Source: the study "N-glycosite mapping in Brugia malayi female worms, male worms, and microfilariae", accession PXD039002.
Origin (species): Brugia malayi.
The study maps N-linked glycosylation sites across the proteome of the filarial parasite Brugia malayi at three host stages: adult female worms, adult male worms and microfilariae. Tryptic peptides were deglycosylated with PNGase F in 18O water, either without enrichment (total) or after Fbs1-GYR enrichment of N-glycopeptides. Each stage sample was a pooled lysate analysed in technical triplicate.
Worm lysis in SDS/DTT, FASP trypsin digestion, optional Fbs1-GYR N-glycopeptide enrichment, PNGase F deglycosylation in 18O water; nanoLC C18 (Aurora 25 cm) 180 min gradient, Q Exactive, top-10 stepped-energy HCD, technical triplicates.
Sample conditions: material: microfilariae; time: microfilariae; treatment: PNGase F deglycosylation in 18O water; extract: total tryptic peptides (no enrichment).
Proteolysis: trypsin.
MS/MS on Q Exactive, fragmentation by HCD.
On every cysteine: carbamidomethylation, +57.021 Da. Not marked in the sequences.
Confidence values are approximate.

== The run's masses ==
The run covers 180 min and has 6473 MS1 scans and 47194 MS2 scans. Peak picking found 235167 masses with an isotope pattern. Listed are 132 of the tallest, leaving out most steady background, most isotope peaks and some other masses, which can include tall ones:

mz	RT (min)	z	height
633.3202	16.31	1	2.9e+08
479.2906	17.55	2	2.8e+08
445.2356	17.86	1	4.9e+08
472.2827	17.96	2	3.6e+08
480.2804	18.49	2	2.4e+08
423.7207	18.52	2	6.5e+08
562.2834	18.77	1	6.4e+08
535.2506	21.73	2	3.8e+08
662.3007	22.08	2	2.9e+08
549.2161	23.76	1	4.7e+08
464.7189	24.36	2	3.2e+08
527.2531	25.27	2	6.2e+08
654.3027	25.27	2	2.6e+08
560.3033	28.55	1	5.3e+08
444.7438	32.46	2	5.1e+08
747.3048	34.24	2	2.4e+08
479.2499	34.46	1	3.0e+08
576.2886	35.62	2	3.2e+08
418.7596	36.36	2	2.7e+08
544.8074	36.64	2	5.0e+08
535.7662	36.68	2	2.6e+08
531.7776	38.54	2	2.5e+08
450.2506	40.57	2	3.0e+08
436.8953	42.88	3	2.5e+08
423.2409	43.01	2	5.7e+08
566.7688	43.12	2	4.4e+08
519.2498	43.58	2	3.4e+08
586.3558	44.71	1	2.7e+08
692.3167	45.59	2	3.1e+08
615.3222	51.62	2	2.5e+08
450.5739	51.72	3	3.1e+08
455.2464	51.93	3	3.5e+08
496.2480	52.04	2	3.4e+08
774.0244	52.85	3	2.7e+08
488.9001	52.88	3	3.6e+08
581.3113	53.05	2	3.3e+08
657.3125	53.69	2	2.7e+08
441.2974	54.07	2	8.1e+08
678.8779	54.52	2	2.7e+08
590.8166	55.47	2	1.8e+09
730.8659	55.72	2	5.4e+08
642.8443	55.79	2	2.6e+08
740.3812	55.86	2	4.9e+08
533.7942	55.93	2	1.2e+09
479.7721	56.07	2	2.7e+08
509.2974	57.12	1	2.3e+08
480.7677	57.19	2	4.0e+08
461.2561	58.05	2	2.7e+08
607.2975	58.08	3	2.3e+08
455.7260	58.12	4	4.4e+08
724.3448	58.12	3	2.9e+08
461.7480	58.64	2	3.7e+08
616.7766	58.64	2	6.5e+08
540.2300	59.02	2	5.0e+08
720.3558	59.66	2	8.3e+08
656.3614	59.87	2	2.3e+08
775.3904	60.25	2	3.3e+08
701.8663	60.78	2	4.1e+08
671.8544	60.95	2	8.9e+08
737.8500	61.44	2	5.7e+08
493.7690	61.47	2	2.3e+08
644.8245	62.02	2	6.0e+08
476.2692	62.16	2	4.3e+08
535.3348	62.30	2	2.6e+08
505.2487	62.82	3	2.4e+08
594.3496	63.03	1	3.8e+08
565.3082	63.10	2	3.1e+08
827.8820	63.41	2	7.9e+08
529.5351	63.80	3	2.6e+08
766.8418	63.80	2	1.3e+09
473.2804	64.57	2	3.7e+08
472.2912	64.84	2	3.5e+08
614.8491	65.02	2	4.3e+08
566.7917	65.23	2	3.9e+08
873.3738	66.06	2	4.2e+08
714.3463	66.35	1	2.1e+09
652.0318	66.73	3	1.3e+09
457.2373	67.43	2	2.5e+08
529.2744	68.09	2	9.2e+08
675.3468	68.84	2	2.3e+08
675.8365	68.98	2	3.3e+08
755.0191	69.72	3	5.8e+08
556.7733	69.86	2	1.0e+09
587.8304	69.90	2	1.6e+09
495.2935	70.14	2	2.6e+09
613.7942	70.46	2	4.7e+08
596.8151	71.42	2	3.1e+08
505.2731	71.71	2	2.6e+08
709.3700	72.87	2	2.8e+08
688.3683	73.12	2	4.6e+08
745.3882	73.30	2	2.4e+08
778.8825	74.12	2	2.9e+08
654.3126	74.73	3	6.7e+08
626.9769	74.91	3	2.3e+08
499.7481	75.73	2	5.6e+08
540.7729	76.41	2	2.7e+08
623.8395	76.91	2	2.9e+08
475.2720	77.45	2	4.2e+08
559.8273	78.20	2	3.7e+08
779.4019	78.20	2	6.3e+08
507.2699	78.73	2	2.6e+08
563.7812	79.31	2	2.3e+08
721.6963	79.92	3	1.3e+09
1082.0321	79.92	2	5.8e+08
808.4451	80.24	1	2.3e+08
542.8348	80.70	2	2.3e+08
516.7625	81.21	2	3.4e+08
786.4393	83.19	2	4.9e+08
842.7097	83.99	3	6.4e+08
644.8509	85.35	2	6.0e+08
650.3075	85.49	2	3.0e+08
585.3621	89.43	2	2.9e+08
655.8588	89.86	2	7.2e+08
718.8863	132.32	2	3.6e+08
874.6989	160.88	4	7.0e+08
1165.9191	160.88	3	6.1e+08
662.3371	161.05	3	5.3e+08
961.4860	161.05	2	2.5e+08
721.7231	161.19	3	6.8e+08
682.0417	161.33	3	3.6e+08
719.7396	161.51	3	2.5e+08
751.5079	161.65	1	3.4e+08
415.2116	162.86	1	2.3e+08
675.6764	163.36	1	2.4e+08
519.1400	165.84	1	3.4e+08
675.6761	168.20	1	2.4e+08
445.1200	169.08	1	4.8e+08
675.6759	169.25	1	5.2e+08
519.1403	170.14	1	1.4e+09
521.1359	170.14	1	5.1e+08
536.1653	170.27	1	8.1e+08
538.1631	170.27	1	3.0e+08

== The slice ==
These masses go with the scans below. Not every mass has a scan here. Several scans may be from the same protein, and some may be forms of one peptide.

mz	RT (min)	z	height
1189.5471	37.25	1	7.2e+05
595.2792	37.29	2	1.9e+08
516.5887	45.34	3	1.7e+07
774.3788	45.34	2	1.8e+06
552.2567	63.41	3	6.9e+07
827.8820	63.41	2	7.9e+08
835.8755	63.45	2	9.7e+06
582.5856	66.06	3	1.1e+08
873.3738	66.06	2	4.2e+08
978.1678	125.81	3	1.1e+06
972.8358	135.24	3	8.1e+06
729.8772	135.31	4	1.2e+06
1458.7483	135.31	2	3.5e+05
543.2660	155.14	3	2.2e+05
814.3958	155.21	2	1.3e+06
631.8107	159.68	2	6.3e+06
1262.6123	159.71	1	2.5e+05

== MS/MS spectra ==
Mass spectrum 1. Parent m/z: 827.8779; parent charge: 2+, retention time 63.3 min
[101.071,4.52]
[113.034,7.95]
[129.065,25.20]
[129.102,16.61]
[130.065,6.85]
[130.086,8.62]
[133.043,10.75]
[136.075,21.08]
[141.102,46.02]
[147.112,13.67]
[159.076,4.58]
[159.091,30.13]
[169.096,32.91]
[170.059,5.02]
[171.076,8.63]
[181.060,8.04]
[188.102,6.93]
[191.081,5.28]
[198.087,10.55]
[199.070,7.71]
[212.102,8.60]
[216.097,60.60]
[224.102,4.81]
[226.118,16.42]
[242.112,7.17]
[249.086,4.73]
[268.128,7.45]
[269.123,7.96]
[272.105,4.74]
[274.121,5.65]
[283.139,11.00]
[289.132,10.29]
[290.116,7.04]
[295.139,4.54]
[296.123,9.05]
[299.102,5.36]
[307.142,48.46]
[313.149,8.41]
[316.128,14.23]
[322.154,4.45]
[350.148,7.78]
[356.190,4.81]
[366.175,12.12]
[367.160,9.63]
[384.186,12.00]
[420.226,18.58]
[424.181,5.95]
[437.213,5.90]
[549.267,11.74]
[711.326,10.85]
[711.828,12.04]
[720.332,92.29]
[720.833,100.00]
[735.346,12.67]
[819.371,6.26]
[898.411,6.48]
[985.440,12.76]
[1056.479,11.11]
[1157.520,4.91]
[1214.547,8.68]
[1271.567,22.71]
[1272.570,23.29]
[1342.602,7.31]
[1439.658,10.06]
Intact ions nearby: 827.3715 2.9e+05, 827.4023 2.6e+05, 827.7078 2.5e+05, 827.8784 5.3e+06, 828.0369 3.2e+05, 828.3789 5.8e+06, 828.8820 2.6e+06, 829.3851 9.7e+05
Candidate sequences: {"TNPAGGTASYWEICK": "99%"}
From: Endochitinase (P29030)
Fragment annotation:
m/z 720.833: y(13)++ isotope
m/z 720.332: y(13)++
m/z 216.097: b(2)
m/z 307.142: y(2)
m/z 141.102: internal PA-CO
m/z 169.096: internal PA
m/z 159.091: imm(W)
m/z 129.065: internal AG
m/z 1272.570: y(11) isotope
m/z 1271.567: y(11)
m/z 136.075: imm(Y)
m/z 420.226: y(3)
m/z 129.102: y(1)-H2O
m/z 226.118: internal PAG
m/z 316.128: internal WE
m/z 147.112: y(1)
m/z 985.440: y(7)
m/z 735.346: y(5)
m/z 366.175: b(4)-H2O
m/z 711.828: y(13)-H2O++ isotope
m/z 384.186: b(4)
m/z 549.267: y(4)
m/z 1056.479: y(8)
m/z 283.139: internal NPA
m/z 711.326: y(13)-H2O++
m/z 133.043: imm(C(cam))
m/z 198.087: b(2)-H2O
m/z 289.132: y(2)-H2O
m/z 1439.658: y(13)
m/z 367.160: b(4)-NH3
m/z 296.123: b(3)-NH3
m/z 1214.547: y(10)
m/z 130.086: y(1)-NH3
m/z 212.102: internal NP
m/z 313.149: b(3)
m/z 350.148: internal YW
m/z 199.070: b(2)-NH3
m/z 1342.602: y(12)
m/z 290.116: y(2)-NH3
m/z 188.102: a(2)
m/z 898.411: y(6)
m/z 424.181: b(5)-NH3
m/z 274.121: internal IC
m/z 1157.520: y(9)
m/z 356.190: a(4)
m/z 159.076: internal GT
m/z 295.139: b(3)-H2O
m/z 101.071: internal AG-CO
m/z 322.154: internal YW-CO

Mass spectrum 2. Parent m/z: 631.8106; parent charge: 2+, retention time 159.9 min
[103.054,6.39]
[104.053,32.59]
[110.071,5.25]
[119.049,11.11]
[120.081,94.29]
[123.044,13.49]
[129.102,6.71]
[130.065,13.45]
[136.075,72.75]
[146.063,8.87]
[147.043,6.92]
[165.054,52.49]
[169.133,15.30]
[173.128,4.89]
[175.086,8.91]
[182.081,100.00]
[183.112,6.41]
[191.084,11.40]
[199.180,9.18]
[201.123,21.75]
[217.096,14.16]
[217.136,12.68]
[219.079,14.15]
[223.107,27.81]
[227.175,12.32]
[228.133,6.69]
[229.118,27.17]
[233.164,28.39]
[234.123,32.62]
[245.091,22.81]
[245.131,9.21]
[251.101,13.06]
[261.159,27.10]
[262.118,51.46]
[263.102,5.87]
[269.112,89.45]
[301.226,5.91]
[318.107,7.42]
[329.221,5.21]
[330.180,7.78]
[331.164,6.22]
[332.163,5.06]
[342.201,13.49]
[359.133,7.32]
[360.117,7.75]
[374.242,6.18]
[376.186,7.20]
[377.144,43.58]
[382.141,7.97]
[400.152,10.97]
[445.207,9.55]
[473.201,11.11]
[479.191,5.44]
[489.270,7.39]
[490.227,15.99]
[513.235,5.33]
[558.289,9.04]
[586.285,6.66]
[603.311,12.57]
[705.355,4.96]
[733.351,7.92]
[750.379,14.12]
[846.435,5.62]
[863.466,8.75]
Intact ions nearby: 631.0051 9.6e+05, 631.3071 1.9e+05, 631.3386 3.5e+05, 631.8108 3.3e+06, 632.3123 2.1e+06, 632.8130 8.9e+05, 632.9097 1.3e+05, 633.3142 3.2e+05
Candidate sequences: {"NFDLLFLMSY": "99%"}
From: Endochitinase (P29030)
Fragment annotation:
m/z 182.081: y(1)
m/z 120.081: imm(F)
m/z 269.112: y(2)
m/z 136.075: imm(Y)
m/z 262.118: b(2)
m/z 377.144: b(3)
m/z 234.123: a(2)
m/z 104.053: imm(M)
m/z 233.164: internal LF-CO
m/z 229.118: internal DL
m/z 261.159: internal LF
m/z 245.091: b(2)-NH3
m/z 201.123: internal DL-CO
m/z 490.227: b(4)
m/z 219.079: internal MS
m/z 750.379: b(6)
m/z 342.201: internal DLL
m/z 251.101: y(2)-H2O
m/z 217.136: internal LM-CO
m/z 603.311: b(5)
m/z 227.175: internal LL
m/z 191.084: internal MS-CO
m/z 473.201: b(4)-NH3
m/z 400.152: y(3)
m/z 245.131: internal LM
m/z 199.180: internal LL-CO
m/z 863.466: b(7)
m/z 382.141: y(3)-H2O
m/z 733.351: b(6)-NH3
m/z 360.117: b(3)-NH3
m/z 489.270: internal FDLL
m/z 359.133: b(3)-H2O
m/z 376.186: internal FDL
m/z 586.285: b(5)-NH3
m/z 374.242: internal LLF
m/z 263.102: internal FD
m/z 846.435: b(7)-NH3
m/z 513.235: y(4)
m/z 332.163: internal LMS

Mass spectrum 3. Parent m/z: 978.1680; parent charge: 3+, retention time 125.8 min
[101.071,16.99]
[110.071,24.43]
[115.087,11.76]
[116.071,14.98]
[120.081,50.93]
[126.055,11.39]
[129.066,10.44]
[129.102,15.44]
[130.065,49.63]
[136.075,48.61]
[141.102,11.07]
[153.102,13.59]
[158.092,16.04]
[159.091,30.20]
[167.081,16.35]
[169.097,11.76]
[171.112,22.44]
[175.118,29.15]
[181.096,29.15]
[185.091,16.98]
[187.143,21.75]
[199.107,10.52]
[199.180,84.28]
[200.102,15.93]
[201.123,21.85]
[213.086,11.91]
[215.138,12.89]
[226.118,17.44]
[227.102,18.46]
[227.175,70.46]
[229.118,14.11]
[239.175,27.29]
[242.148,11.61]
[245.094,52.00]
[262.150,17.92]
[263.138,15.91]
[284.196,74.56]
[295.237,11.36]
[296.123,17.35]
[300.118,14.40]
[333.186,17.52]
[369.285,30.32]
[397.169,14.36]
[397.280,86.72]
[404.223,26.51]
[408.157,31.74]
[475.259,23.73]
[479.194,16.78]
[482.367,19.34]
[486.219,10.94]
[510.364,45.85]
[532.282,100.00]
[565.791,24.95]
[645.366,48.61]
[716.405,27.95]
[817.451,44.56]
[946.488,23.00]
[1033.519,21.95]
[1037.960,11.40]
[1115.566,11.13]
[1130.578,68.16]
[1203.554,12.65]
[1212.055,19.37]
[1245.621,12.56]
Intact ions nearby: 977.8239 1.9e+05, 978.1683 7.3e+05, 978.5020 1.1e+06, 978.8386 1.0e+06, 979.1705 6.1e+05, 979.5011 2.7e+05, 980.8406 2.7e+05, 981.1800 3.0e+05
Candidate sequences: {"IIIGIPM(ox)YAQGWTLDNPSETAIGAAASR": "40%", "IIIGIP(ox)MYAQGWTLDNPSETAIGAAASR": "35%", "IIIGIPMYAQGW(ox)TLDNPSETAIGAAASR": "25%"}
Same sequence; the site is what is uncertain.
From: Endochitinase (P29030)
Fragment annotation, assuming the first:
m/z 532.282: y(6)
m/z 397.280: b(4)
m/z 199.180: a(2)
m/z 284.196: internal IIG
m/z 227.175: b(2)
m/z 1130.578: y(12)
m/z 245.094: internal PM(ox)
m/z 136.075: imm(Y)
m/z 645.366: y(7)
m/z 510.364: b(5)
m/z 817.451: y(9)
m/z 408.157: internal PM(ox)Y
m/z 369.285: a(4)
m/z 159.091: imm(W)
m/z 175.118: y(1)
m/z 716.405: y(8)
m/z 404.223: y(4)
m/z 565.791: y(12)++
m/z 475.259: y(5)
m/z 946.488: y(10)
m/z 171.112: internal IG
m/z 1033.519: y(11)
m/z 201.123: internal LD-CO
m/z 187.143: internal TL-CO
m/z 1212.055: y(23)++
m/z 482.367: a(5)
m/z 262.150: y(2)
m/z 333.186: y(3)
m/z 101.071: imm(Q)
m/z 185.091: internal PS
m/z 479.194: internal PM(ox)YA
m/z 167.081: internal PS-H2O
m/z 158.092: y(1)-NH3
m/z 200.102: internal AQ
m/z 229.118: internal LD
m/z 215.138: internal TL
m/z 1203.554: y(23)-NH3++
m/z 242.148: internal AIG
m/z 486.219: internal PSETA
m/z 129.066: internal GA

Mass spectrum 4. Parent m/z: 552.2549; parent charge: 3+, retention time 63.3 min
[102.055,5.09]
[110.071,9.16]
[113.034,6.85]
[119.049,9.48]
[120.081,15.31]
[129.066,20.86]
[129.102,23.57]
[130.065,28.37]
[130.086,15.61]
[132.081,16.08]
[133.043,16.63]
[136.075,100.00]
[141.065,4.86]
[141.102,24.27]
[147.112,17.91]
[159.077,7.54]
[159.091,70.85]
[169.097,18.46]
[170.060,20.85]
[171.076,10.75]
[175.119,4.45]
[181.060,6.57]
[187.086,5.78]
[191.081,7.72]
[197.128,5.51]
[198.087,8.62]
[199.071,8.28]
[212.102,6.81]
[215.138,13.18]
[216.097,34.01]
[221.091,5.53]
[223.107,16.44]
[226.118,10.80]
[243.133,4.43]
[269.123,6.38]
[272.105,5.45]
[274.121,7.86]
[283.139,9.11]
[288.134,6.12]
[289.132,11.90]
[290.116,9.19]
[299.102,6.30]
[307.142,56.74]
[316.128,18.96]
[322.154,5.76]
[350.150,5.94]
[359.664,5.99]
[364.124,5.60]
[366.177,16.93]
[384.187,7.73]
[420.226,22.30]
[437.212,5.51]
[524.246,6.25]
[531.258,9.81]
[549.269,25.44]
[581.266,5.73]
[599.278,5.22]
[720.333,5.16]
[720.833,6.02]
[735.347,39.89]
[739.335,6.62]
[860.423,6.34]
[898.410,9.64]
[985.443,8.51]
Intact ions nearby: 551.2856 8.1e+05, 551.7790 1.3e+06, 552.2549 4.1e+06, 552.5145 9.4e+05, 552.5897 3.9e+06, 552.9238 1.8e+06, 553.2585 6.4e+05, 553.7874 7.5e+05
Same neutral mass as scan 1, at another charge and at about the same time. The peaks in common include that scan's y(1), y(2), y(3), y(4), y(5), y(6), y(7) and y(13)++.
Candidate sequences: {"TNPAGGTASYWEICK": "99%"}
From: Endochitinase (P29030)
Fragment annotation:
m/z 136.075: imm(Y)
m/z 159.091: imm(W)
m/z 307.142: y(2)
m/z 735.347: y(5)
m/z 216.097: b(2)
m/z 549.269: y(4)
m/z 141.102: internal PA-CO
m/z 129.102: y(1)-H2O
m/z 420.226: y(3)
m/z 129.066: internal AG
m/z 316.128: internal WE
m/z 169.097: internal PA
m/z 147.112: y(1)
m/z 366.177: b(4)-H2O
m/z 133.043: imm(C(cam))
m/z 130.086: y(1)-NH3
m/z 215.138: internal EI-CO
m/z 289.132: y(2)-H2O
m/z 226.118: internal PAG
m/z 531.258: y(4)-H2O
m/z 898.410: y(6)
m/z 290.116: y(2)-NH3
m/z 283.139: internal NPA
m/z 198.087: b(2)-H2O
m/z 985.443: y(7)
m/z 199.071: b(2)-NH3
m/z 274.121: internal IC
m/z 384.187: b(4)
m/z 159.077: internal GT
m/z 212.102: internal NP
m/z 739.335: b(9)-H2O
m/z 288.134: internal WE-CO
m/z 720.833: y(13)++ isotope
m/z 359.664: y(5)-NH3++
m/z 350.150: internal YW
m/z 322.154: internal YW-CO
m/z 581.266: b(7)-H2O
m/z 599.278: b(7)
m/z 720.333: y(13)++
m/z 102.055: imm(E)
m/z 141.065: internal GT-H2O
m/z 243.133: internal EI

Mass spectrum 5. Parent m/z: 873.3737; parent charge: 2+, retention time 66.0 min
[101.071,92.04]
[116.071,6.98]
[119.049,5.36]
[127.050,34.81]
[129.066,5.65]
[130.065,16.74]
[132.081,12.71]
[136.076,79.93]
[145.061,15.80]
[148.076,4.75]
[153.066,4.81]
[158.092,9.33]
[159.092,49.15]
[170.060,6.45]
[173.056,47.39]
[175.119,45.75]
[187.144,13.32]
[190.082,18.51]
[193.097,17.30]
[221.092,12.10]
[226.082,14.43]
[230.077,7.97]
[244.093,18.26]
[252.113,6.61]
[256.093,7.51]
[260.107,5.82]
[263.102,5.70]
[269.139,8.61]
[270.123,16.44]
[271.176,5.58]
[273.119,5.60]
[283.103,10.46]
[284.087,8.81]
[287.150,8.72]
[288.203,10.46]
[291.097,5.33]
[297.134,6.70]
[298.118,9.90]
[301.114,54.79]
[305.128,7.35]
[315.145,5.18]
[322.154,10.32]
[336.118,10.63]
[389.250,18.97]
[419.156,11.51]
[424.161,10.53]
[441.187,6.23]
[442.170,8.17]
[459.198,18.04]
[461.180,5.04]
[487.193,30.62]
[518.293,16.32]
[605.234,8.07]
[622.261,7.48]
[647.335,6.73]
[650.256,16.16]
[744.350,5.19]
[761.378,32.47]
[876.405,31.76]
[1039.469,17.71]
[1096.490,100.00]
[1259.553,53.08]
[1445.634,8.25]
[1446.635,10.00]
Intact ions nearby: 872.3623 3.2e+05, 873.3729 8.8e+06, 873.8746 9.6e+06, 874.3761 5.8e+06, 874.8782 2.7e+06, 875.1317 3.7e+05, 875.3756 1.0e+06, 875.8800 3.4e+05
Candidate sequences: {"GDQWYGYDNEETIR": "99%"}
From: Endochitinase (P29030)
Fragment annotation:
m/z 1096.490: y(9)
m/z 101.071: imm(Q)
m/z 136.076: imm(Y)
m/z 301.114: b(3)
m/z 1259.553: y(10)
m/z 159.092: imm(W)
m/z 173.056: b(2)
m/z 175.119: y(1)
m/z 761.378: y(6)
m/z 876.405: y(7)
m/z 487.193: b(4)
m/z 389.250: y(3)
m/z 244.093: internal DQ
m/z 459.198: a(4)
m/z 1039.469: y(8)
m/z 193.097: internal YG-CO
m/z 518.293: y(4)
m/z 650.256: b(5)
m/z 145.061: a(2)
m/z 221.092: internal YG
m/z 336.118: internal GYD
m/z 288.203: y(2)
m/z 283.103: b(3)-H2O
m/z 1446.635: y(11) isotope
m/z 158.092: y(1)-NH3
m/z 284.087: b(3)-NH3
m/z 287.150: internal QW-CO
m/z 1445.634: y(11)
m/z 230.077: internal DN
m/z 622.261: a(5)
m/z 647.335: y(5)
m/z 273.119: a(3)
m/z 271.176: y(2)-NH3
m/z 744.350: y(6)-NH3
m/z 315.145: internal QW

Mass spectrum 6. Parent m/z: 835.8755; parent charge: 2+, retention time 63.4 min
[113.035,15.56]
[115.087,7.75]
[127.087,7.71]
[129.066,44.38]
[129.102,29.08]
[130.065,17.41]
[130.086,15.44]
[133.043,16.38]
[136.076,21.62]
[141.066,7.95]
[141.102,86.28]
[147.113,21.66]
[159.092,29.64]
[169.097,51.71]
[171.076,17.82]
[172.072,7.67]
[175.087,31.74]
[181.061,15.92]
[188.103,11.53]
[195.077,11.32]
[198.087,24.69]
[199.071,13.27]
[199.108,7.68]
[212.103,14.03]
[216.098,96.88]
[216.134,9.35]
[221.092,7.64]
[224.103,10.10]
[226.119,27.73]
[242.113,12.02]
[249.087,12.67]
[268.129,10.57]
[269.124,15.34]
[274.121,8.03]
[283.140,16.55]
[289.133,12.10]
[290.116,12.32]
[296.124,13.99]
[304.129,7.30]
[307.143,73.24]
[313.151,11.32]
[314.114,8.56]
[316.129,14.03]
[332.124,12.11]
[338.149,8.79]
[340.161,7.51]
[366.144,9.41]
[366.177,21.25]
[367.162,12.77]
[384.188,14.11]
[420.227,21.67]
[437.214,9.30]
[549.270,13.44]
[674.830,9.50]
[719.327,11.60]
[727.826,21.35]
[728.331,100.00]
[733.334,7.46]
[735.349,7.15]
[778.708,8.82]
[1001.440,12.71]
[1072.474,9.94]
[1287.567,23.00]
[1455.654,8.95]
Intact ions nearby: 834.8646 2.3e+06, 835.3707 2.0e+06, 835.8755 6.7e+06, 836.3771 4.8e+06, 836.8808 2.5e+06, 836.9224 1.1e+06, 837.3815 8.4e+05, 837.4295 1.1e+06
Relative to scan 4, the neutral mass is about 15.99 Da heavier. The peaks in common include that scan's b(2), b(4), y(1), y(2), y(3) and y(4). Shifted by that mass, divided by the ion's charge: scan 4's y(7) to 1001.440, y(13)++ to 728.331.
Candidate sequences: {"TNPAGGTASYW(ox)EICK": "50%", "none of these": "50%"}
From: Endochitinase (P29030), if the peptide is right
Fragment annotation:
m/z 728.331: y(13)++
m/z 216.098: b(2)
m/z 141.102: internal PA-CO
m/z 307.143: y(2)
m/z 169.097: internal PA
m/z 129.066: internal AG
m/z 159.092: imm(W)
m/z 129.102: y(1)-H2O
m/z 226.119: internal PAG
m/z 198.087: b(2)-H2O
m/z 1287.567: y(11)
m/z 420.227: y(3)
m/z 147.113: y(1)
m/z 136.076: imm(Y)
m/z 366.177: b(4)-H2O
m/z 283.140: internal NPA
m/z 133.043: imm(C(cam))
m/z 130.086: y(1)-NH3
m/z 384.188: b(4)
m/z 212.103: internal NP
m/z 296.124: b(3)-NH3
m/z 549.270: y(4)
m/z 199.071: b(2)-NH3
m/z 367.162: b(4)-NH3
m/z 1001.440: y(7)
m/z 290.116: y(2)-NH3
m/z 332.124: internal W(ox)E
m/z 289.133: y(2)-H2O
m/z 719.327: y(13)-H2O++
m/z 188.103: a(2)
m/z 313.151: b(3)
m/z 1072.474: y(8)
m/z 366.144: internal YW(ox)
m/z 1455.654: y(13)
m/z 338.149: internal YW(ox)-CO
m/z 314.114: internal W(ox)E-H2O
m/z 274.121: internal IC
m/z 340.161: internal NPAG
m/z 733.334: y(5)-H2O
m/z 304.129: internal W(ox)E-CO

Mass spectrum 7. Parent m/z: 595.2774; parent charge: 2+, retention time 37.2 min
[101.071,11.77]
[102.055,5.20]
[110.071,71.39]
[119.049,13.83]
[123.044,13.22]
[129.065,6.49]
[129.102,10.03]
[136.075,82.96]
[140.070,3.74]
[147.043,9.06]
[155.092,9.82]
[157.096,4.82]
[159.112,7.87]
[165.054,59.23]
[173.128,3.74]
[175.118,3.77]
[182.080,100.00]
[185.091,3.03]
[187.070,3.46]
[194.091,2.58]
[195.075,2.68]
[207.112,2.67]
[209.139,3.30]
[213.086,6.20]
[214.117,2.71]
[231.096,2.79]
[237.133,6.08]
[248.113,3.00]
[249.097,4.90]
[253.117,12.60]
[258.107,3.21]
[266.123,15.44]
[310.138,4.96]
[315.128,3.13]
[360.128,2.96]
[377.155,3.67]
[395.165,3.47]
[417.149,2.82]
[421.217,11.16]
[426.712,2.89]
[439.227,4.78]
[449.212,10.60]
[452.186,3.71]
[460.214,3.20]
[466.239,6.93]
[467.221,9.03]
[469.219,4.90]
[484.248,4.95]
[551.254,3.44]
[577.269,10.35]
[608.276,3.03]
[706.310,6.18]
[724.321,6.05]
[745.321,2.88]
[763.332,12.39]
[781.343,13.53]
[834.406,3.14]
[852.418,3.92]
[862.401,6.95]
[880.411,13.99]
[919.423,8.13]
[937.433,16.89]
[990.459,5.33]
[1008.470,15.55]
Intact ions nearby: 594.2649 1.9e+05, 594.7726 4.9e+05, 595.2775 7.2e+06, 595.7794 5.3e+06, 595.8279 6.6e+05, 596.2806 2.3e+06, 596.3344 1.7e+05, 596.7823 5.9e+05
Candidate sequences: {"ETVHQEGVGAY": "99%"}
From: Endochitinase (P29030)
Fragment annotation:
m/z 182.080: y(1)
m/z 136.075: imm(Y)
m/z 110.071: imm(H)
m/z 937.433: b(9)
m/z 1008.470: b(10)
m/z 266.123: internal HQ
m/z 880.411: b(8)
m/z 781.343: b(7)
m/z 253.117: y(2)
m/z 763.332: b(7)-H2O
m/z 101.071: imm(Q)
m/z 449.212: b(4)-H2O
m/z 577.269: b(5)-H2O
m/z 129.102: internal GV-CO
m/z 467.221: b(4)
m/z 919.423: b(9)-H2O
m/z 862.401: b(8)-H2O
m/z 466.239: internal TVHQ
m/z 129.065: internal GA
m/z 213.086: b(2)-H2O
m/z 706.310: b(6)-H2O
m/z 237.133: internal VH
m/z 724.321: b(6)
m/z 990.459: b(10)-H2O
m/z 102.055: a(1)
m/z 310.138: y(3)
m/z 469.219: b(9)++
m/z 157.096: internal GV
m/z 439.227: a(4)
m/z 852.418: a(8)
m/z 452.186: internal HQEG
m/z 377.155: internal HQE-H2O
m/z 395.165: internal HQE
m/z 187.070: internal EG
m/z 209.139: internal VH-CO
m/z 258.107: internal QE
m/z 460.214: b(9)-H2O++
m/z 315.128: internal QEG
m/z 231.096: b(2)
m/z 214.117: internal GVG

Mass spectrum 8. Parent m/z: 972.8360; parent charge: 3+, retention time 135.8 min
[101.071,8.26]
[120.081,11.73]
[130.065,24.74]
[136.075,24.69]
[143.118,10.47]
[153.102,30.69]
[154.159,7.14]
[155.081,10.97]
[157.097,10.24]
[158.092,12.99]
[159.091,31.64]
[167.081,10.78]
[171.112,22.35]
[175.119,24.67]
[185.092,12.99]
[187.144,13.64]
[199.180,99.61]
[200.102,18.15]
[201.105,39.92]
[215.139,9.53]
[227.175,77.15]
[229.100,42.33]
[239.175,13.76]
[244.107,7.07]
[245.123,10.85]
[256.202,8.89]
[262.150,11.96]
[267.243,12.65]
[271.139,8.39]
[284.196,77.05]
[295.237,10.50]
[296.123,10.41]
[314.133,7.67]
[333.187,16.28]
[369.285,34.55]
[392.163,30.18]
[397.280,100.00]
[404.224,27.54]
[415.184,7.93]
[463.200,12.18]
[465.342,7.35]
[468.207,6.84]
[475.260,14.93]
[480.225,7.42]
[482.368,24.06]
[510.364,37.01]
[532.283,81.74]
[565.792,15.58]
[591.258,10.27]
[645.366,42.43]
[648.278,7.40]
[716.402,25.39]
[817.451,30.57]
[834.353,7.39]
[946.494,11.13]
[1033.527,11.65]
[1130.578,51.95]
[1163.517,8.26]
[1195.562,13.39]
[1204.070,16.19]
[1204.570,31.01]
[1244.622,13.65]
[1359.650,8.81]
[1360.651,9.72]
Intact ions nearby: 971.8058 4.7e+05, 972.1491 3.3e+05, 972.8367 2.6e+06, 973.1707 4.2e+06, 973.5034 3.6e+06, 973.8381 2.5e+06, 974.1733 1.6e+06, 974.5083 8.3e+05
Candidate sequences: {"IIIGIPMYAQGWTLDNPSETAIGAAASR": "99%"}
From: Endochitinase (P29030)
Fragment annotation:
m/z 397.280: b(4)
m/z 199.180: a(2)
m/z 532.283: y(6)
m/z 227.175: b(2)
m/z 284.196: internal IIG
m/z 1130.578: y(12)
m/z 645.366: y(7)
m/z 229.100: internal PM
m/z 201.105: internal PM-CO
m/z 510.364: b(5)
m/z 369.285: a(4)
m/z 159.091: imm(W)
m/z 1204.570: y(23)++ isotope
m/z 817.451: y(9)
m/z 392.163: internal PMY
m/z 404.224: y(4)
m/z 716.402: y(8)
m/z 136.075: imm(Y)
m/z 175.119: y(1)
m/z 482.368: a(5)
m/z 171.112: internal IG
m/z 200.102: internal AQ
m/z 333.187: y(3)
m/z 1204.070: y(23)++
m/z 565.792: y(12)++
m/z 475.260: y(5)
m/z 1244.622: y(13)
m/z 187.144: internal TL-CO
m/z 1195.562: y(23)-NH3++
m/z 158.092: y(1)-NH3
m/z 185.092: internal PS
m/z 463.200: internal PMYA
m/z 262.150: y(2)
m/z 1033.527: y(11)
m/z 946.494: y(10)
m/z 245.123: y(2)-NH3
m/z 167.081: internal PS-H2O
m/z 143.118: internal IG-CO
m/z 296.123: internal PSE-H2O
m/z 591.258: internal PMYAQ
m/z 157.097: internal PS-CO
m/z 1360.651: y(14) isotope
m/z 215.139: internal TL
m/z 1359.650: y(14)
m/z 271.139: internal GAAA
m/z 101.071: imm(Q)
m/z 415.184: internal PSET
m/z 314.133: internal PSE
m/z 648.278: internal PMYAQG
m/z 244.107: internal GW

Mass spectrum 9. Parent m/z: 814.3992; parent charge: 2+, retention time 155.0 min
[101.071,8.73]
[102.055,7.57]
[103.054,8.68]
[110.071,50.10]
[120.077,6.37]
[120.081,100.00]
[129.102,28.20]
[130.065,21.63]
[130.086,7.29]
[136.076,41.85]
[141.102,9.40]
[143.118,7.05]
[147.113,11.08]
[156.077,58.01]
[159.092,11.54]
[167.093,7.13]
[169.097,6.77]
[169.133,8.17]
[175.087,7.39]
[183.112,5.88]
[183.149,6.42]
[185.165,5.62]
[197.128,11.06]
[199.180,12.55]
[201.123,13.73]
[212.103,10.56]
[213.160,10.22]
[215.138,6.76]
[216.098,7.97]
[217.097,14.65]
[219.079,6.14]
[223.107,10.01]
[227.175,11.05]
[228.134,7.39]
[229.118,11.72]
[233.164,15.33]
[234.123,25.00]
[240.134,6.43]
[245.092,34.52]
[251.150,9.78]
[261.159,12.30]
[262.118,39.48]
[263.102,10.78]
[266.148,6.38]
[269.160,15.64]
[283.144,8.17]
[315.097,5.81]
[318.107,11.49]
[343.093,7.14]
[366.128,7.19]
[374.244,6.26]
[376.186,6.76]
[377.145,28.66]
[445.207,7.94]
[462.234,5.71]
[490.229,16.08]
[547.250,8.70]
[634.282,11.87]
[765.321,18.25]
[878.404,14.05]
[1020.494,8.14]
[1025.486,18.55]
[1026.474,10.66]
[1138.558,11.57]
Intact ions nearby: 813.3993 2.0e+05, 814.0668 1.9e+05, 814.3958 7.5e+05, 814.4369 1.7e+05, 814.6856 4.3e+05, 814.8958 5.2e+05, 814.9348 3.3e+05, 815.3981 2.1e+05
Against scan 2, this peptide measures about 365.18 Da heavier. Shared peaks include that scan's b(2), b(3) and b(4). Moved by the same mass: scan 2's y(1) to 547.250 (y(4) here), y(2) to 634.282 (y(5) here), y(3) to 765.321 (y(6) here), y(4) to 878.404 (y(7) here).
Candidate sequences: {"NFDLLFLMSYDLH": "90%"}
From: Endochitinase (P29030)
Fragment annotation:
m/z 120.081: imm(F)
m/z 156.077: y(1)
m/z 110.071: imm(H)
m/z 136.076: imm(Y)
m/z 262.118: b(2)
m/z 245.092: b(2)-NH3
m/z 377.145: b(3)
m/z 234.123: a(2)
m/z 765.321: y(6)
m/z 490.229: b(4)
m/z 269.160: y(2)
m/z 233.164: internal LF-CO
m/z 878.404: y(7)
m/z 201.123: internal DL-CO
m/z 199.180: internal LL-CO
m/z 261.159: internal LF
m/z 634.282: y(5)
m/z 229.118: internal DL
m/z 1138.558: y(9)
m/z 227.175: internal LL
m/z 263.102: internal FD
m/z 251.150: y(2)-H2O
m/z 547.250: y(4)
m/z 366.128: internal SYD
m/z 376.186: internal FDL
m/z 374.244: internal LLF
m/z 219.079: internal MS
m/z 462.234: a(4)

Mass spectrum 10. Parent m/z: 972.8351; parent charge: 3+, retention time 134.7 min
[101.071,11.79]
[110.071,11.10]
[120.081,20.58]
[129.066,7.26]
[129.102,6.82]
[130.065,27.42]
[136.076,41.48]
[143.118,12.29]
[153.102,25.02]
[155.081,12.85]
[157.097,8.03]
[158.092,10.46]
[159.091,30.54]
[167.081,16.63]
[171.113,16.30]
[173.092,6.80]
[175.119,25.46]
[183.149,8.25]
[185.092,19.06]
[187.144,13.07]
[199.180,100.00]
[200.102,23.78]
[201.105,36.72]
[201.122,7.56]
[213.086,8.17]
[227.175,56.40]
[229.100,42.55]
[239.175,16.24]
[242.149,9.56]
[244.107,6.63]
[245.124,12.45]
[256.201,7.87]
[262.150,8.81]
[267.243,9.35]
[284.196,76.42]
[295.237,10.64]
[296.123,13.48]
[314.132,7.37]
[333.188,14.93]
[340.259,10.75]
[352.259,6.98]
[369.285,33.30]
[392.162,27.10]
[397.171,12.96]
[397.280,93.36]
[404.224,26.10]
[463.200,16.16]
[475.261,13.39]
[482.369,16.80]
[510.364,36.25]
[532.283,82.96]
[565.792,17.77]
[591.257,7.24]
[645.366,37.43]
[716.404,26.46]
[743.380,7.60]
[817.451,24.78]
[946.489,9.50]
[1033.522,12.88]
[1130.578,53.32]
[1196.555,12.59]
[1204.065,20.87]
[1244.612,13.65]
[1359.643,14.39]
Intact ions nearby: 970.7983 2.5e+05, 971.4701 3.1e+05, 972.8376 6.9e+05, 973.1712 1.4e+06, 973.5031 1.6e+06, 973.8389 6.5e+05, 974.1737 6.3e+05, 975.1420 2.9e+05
The same precursor as scan 8. Shared peaks include that scan's y(9), y(10), y(11), y(12), y(12)++, y(13), y(14) and y(23)++.
Candidate sequences: {"IIIGIPMYAQGWTLDNPSETAIGAAASR": "99%"}
From: Endochitinase (P29030)
Fragment annotation:
m/z 199.180: a(2)
m/z 397.280: b(4)
m/z 532.283: y(6)
m/z 284.196: internal IIG
m/z 227.175: b(2)
m/z 1130.578: y(12)
m/z 229.100: internal PM
m/z 136.076: imm(Y)
m/z 645.366: y(7)
m/z 201.105: internal PM-CO
m/z 510.364: b(5)
m/z 369.285: a(4)
m/z 159.091: imm(W)
m/z 392.162: internal PMY
m/z 716.404: y(8)
m/z 404.224: y(4)
m/z 175.119: y(1)
m/z 817.451: y(9)
m/z 200.102: internal AQ
m/z 1204.065: y(23)++
m/z 185.092: internal PS
m/z 565.792: y(12)++
m/z 482.369: a(5)
m/z 167.081: internal PS-H2O
m/z 171.113: internal IG
m/z 463.200: internal PMYA
m/z 333.188: y(3)
m/z 1359.643: y(14)
m/z 1244.612: y(13)
m/z 296.123: internal PSE-H2O
m/z 475.261: y(5)
m/z 1033.522: y(11)
m/z 155.081: internal TA-H2O
m/z 245.124: y(2)-NH3
m/z 143.118: internal IG-CO
m/z 101.071: imm(Q)
m/z 340.259: b(3)
m/z 158.092: y(1)-NH3
m/z 242.149: internal AIG
m/z 946.489: y(10)
m/z 262.150: y(2)
m/z 157.097: internal PS-CO
m/z 314.132: internal PSE
m/z 129.066: internal GA
m/z 591.257: internal PMYAQ
m/z 173.092: internal TA
m/z 244.107: internal GW

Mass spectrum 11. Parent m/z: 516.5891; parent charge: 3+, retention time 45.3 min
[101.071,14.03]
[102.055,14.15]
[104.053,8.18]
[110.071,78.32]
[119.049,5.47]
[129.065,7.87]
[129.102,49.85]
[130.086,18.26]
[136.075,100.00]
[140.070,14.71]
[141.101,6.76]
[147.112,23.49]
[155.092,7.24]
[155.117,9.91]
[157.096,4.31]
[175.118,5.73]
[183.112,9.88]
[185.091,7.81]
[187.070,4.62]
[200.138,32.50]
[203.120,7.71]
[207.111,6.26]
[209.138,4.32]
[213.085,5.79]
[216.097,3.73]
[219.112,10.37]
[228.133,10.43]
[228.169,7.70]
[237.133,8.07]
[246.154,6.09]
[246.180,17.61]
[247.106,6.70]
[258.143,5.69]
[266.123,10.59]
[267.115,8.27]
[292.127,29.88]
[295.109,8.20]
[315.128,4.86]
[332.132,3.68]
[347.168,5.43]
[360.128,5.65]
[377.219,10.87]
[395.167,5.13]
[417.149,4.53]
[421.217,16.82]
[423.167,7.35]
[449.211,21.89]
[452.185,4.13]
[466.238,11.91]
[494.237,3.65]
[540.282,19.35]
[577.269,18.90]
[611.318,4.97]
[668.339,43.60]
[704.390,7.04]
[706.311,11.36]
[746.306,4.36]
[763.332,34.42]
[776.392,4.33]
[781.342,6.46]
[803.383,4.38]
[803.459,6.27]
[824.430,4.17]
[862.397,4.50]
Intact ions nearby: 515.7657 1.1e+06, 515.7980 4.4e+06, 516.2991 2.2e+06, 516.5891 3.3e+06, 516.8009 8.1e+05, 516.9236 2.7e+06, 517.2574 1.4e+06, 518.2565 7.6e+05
Compared with scan 7, the neutral mass is about 358.21 Da heavier. Shared peaks include that scan's b(7). Moved by the same mass: that scan's y(1) to 540.282 (y(4) here), y(2) to 611.318 (y(5) here), y(3) to 668.339 (y(6) here).
Candidate sequences: {"ETVHQEGVGAYMVK": "99%"}
From: Endochitinase (P29030)
Fragment annotation:
m/z 136.075: imm(Y)
m/z 110.071: imm(H)
m/z 129.102: y(1)-H2O
m/z 668.339: y(6)
m/z 763.332: b(7)-H2O
m/z 292.127: internal GAY
m/z 147.112: y(1)
m/z 449.211: b(4)-H2O
m/z 540.282: y(4)
m/z 577.269: b(5)-H2O
m/z 130.086: y(1)-NH3
m/z 246.180: y(2)
m/z 102.055: a(1)
m/z 101.071: imm(Q)
m/z 466.238: internal TVHQ
m/z 706.311: b(6)-H2O
m/z 377.219: y(3)
m/z 266.123: internal HQ
m/z 228.133: internal VGA
m/z 267.115: internal YM-CO
m/z 295.109: internal YM
m/z 104.053: imm(M)
m/z 237.133: internal VH
m/z 129.065: internal GA
m/z 228.169: y(2)-H2O
m/z 423.167: internal GAYM
m/z 781.342: b(7)
m/z 213.085: b(2)-H2O
m/z 395.167: internal HQE
m/z 611.318: y(5)
m/z 315.128: internal QEG
m/z 187.070: internal EG
m/z 862.397: b(8)-H2O
m/z 209.138: internal VH-CO
m/z 157.096: internal GV
m/z 824.430: y(8)
m/z 452.185: internal HQEG

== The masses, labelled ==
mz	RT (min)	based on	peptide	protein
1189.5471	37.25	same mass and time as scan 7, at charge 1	ETVHQEGVGAY	Endochitinase (P29030)
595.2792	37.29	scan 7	ETVHQEGVGAY	Endochitinase (P29030)
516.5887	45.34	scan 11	ETVHQEGVGAYMVK	Endochitinase (P29030)
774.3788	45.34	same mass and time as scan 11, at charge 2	ETVHQEGVGAYMVK	Endochitinase (P29030)
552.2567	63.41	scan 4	TNPAGGTASYWEICK	Endochitinase (P29030)
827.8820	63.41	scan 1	TNPAGGTASYWEICK	Endochitinase (P29030)
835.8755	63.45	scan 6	TNPAGGTASYW(ox)EICK (uncertain)	Endochitinase (P29030), if the peptide is right
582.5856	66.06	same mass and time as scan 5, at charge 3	GDQWYGYDNEETIR	Endochitinase (P29030)
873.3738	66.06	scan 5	GDQWYGYDNEETIR	Endochitinase (P29030)
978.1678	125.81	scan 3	IIIGIPM(ox)YAQGWTLDNPSETAIGAAASR (site uncertain)	Endochitinase (P29030)
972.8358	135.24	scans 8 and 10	IIIGIPMYAQGWTLDNPSETAIGAAASR	Endochitinase (P29030)
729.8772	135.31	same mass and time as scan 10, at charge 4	IIIGIPMYAQGWTLDNPSETAIGAAASR	Endochitinase (P29030)
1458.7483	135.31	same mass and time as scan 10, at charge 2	IIIGIPMYAQGWTLDNPSETAIGAAASR	Endochitinase (P29030)
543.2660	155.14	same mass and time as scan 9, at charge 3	NFDLLFLMSYDLH	Endochitinase (P29030)
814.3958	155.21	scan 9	NFDLLFLMSYDLH	Endochitinase (P29030)
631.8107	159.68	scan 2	NFDLLFLMSY	Endochitinase (P29030)
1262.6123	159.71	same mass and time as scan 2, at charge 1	NFDLLFLMSY	Endochitinase (P29030)

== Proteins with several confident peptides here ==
- Scans 1, 2, 3, 4, 5, 7, 8, 9, 10 and 11: 7 peptides of Endochitinase (P29030). These scans cover residues 205-217, 262-289, 296-310 and 318-345 of its 504 residues. Scan 6 may belong here too.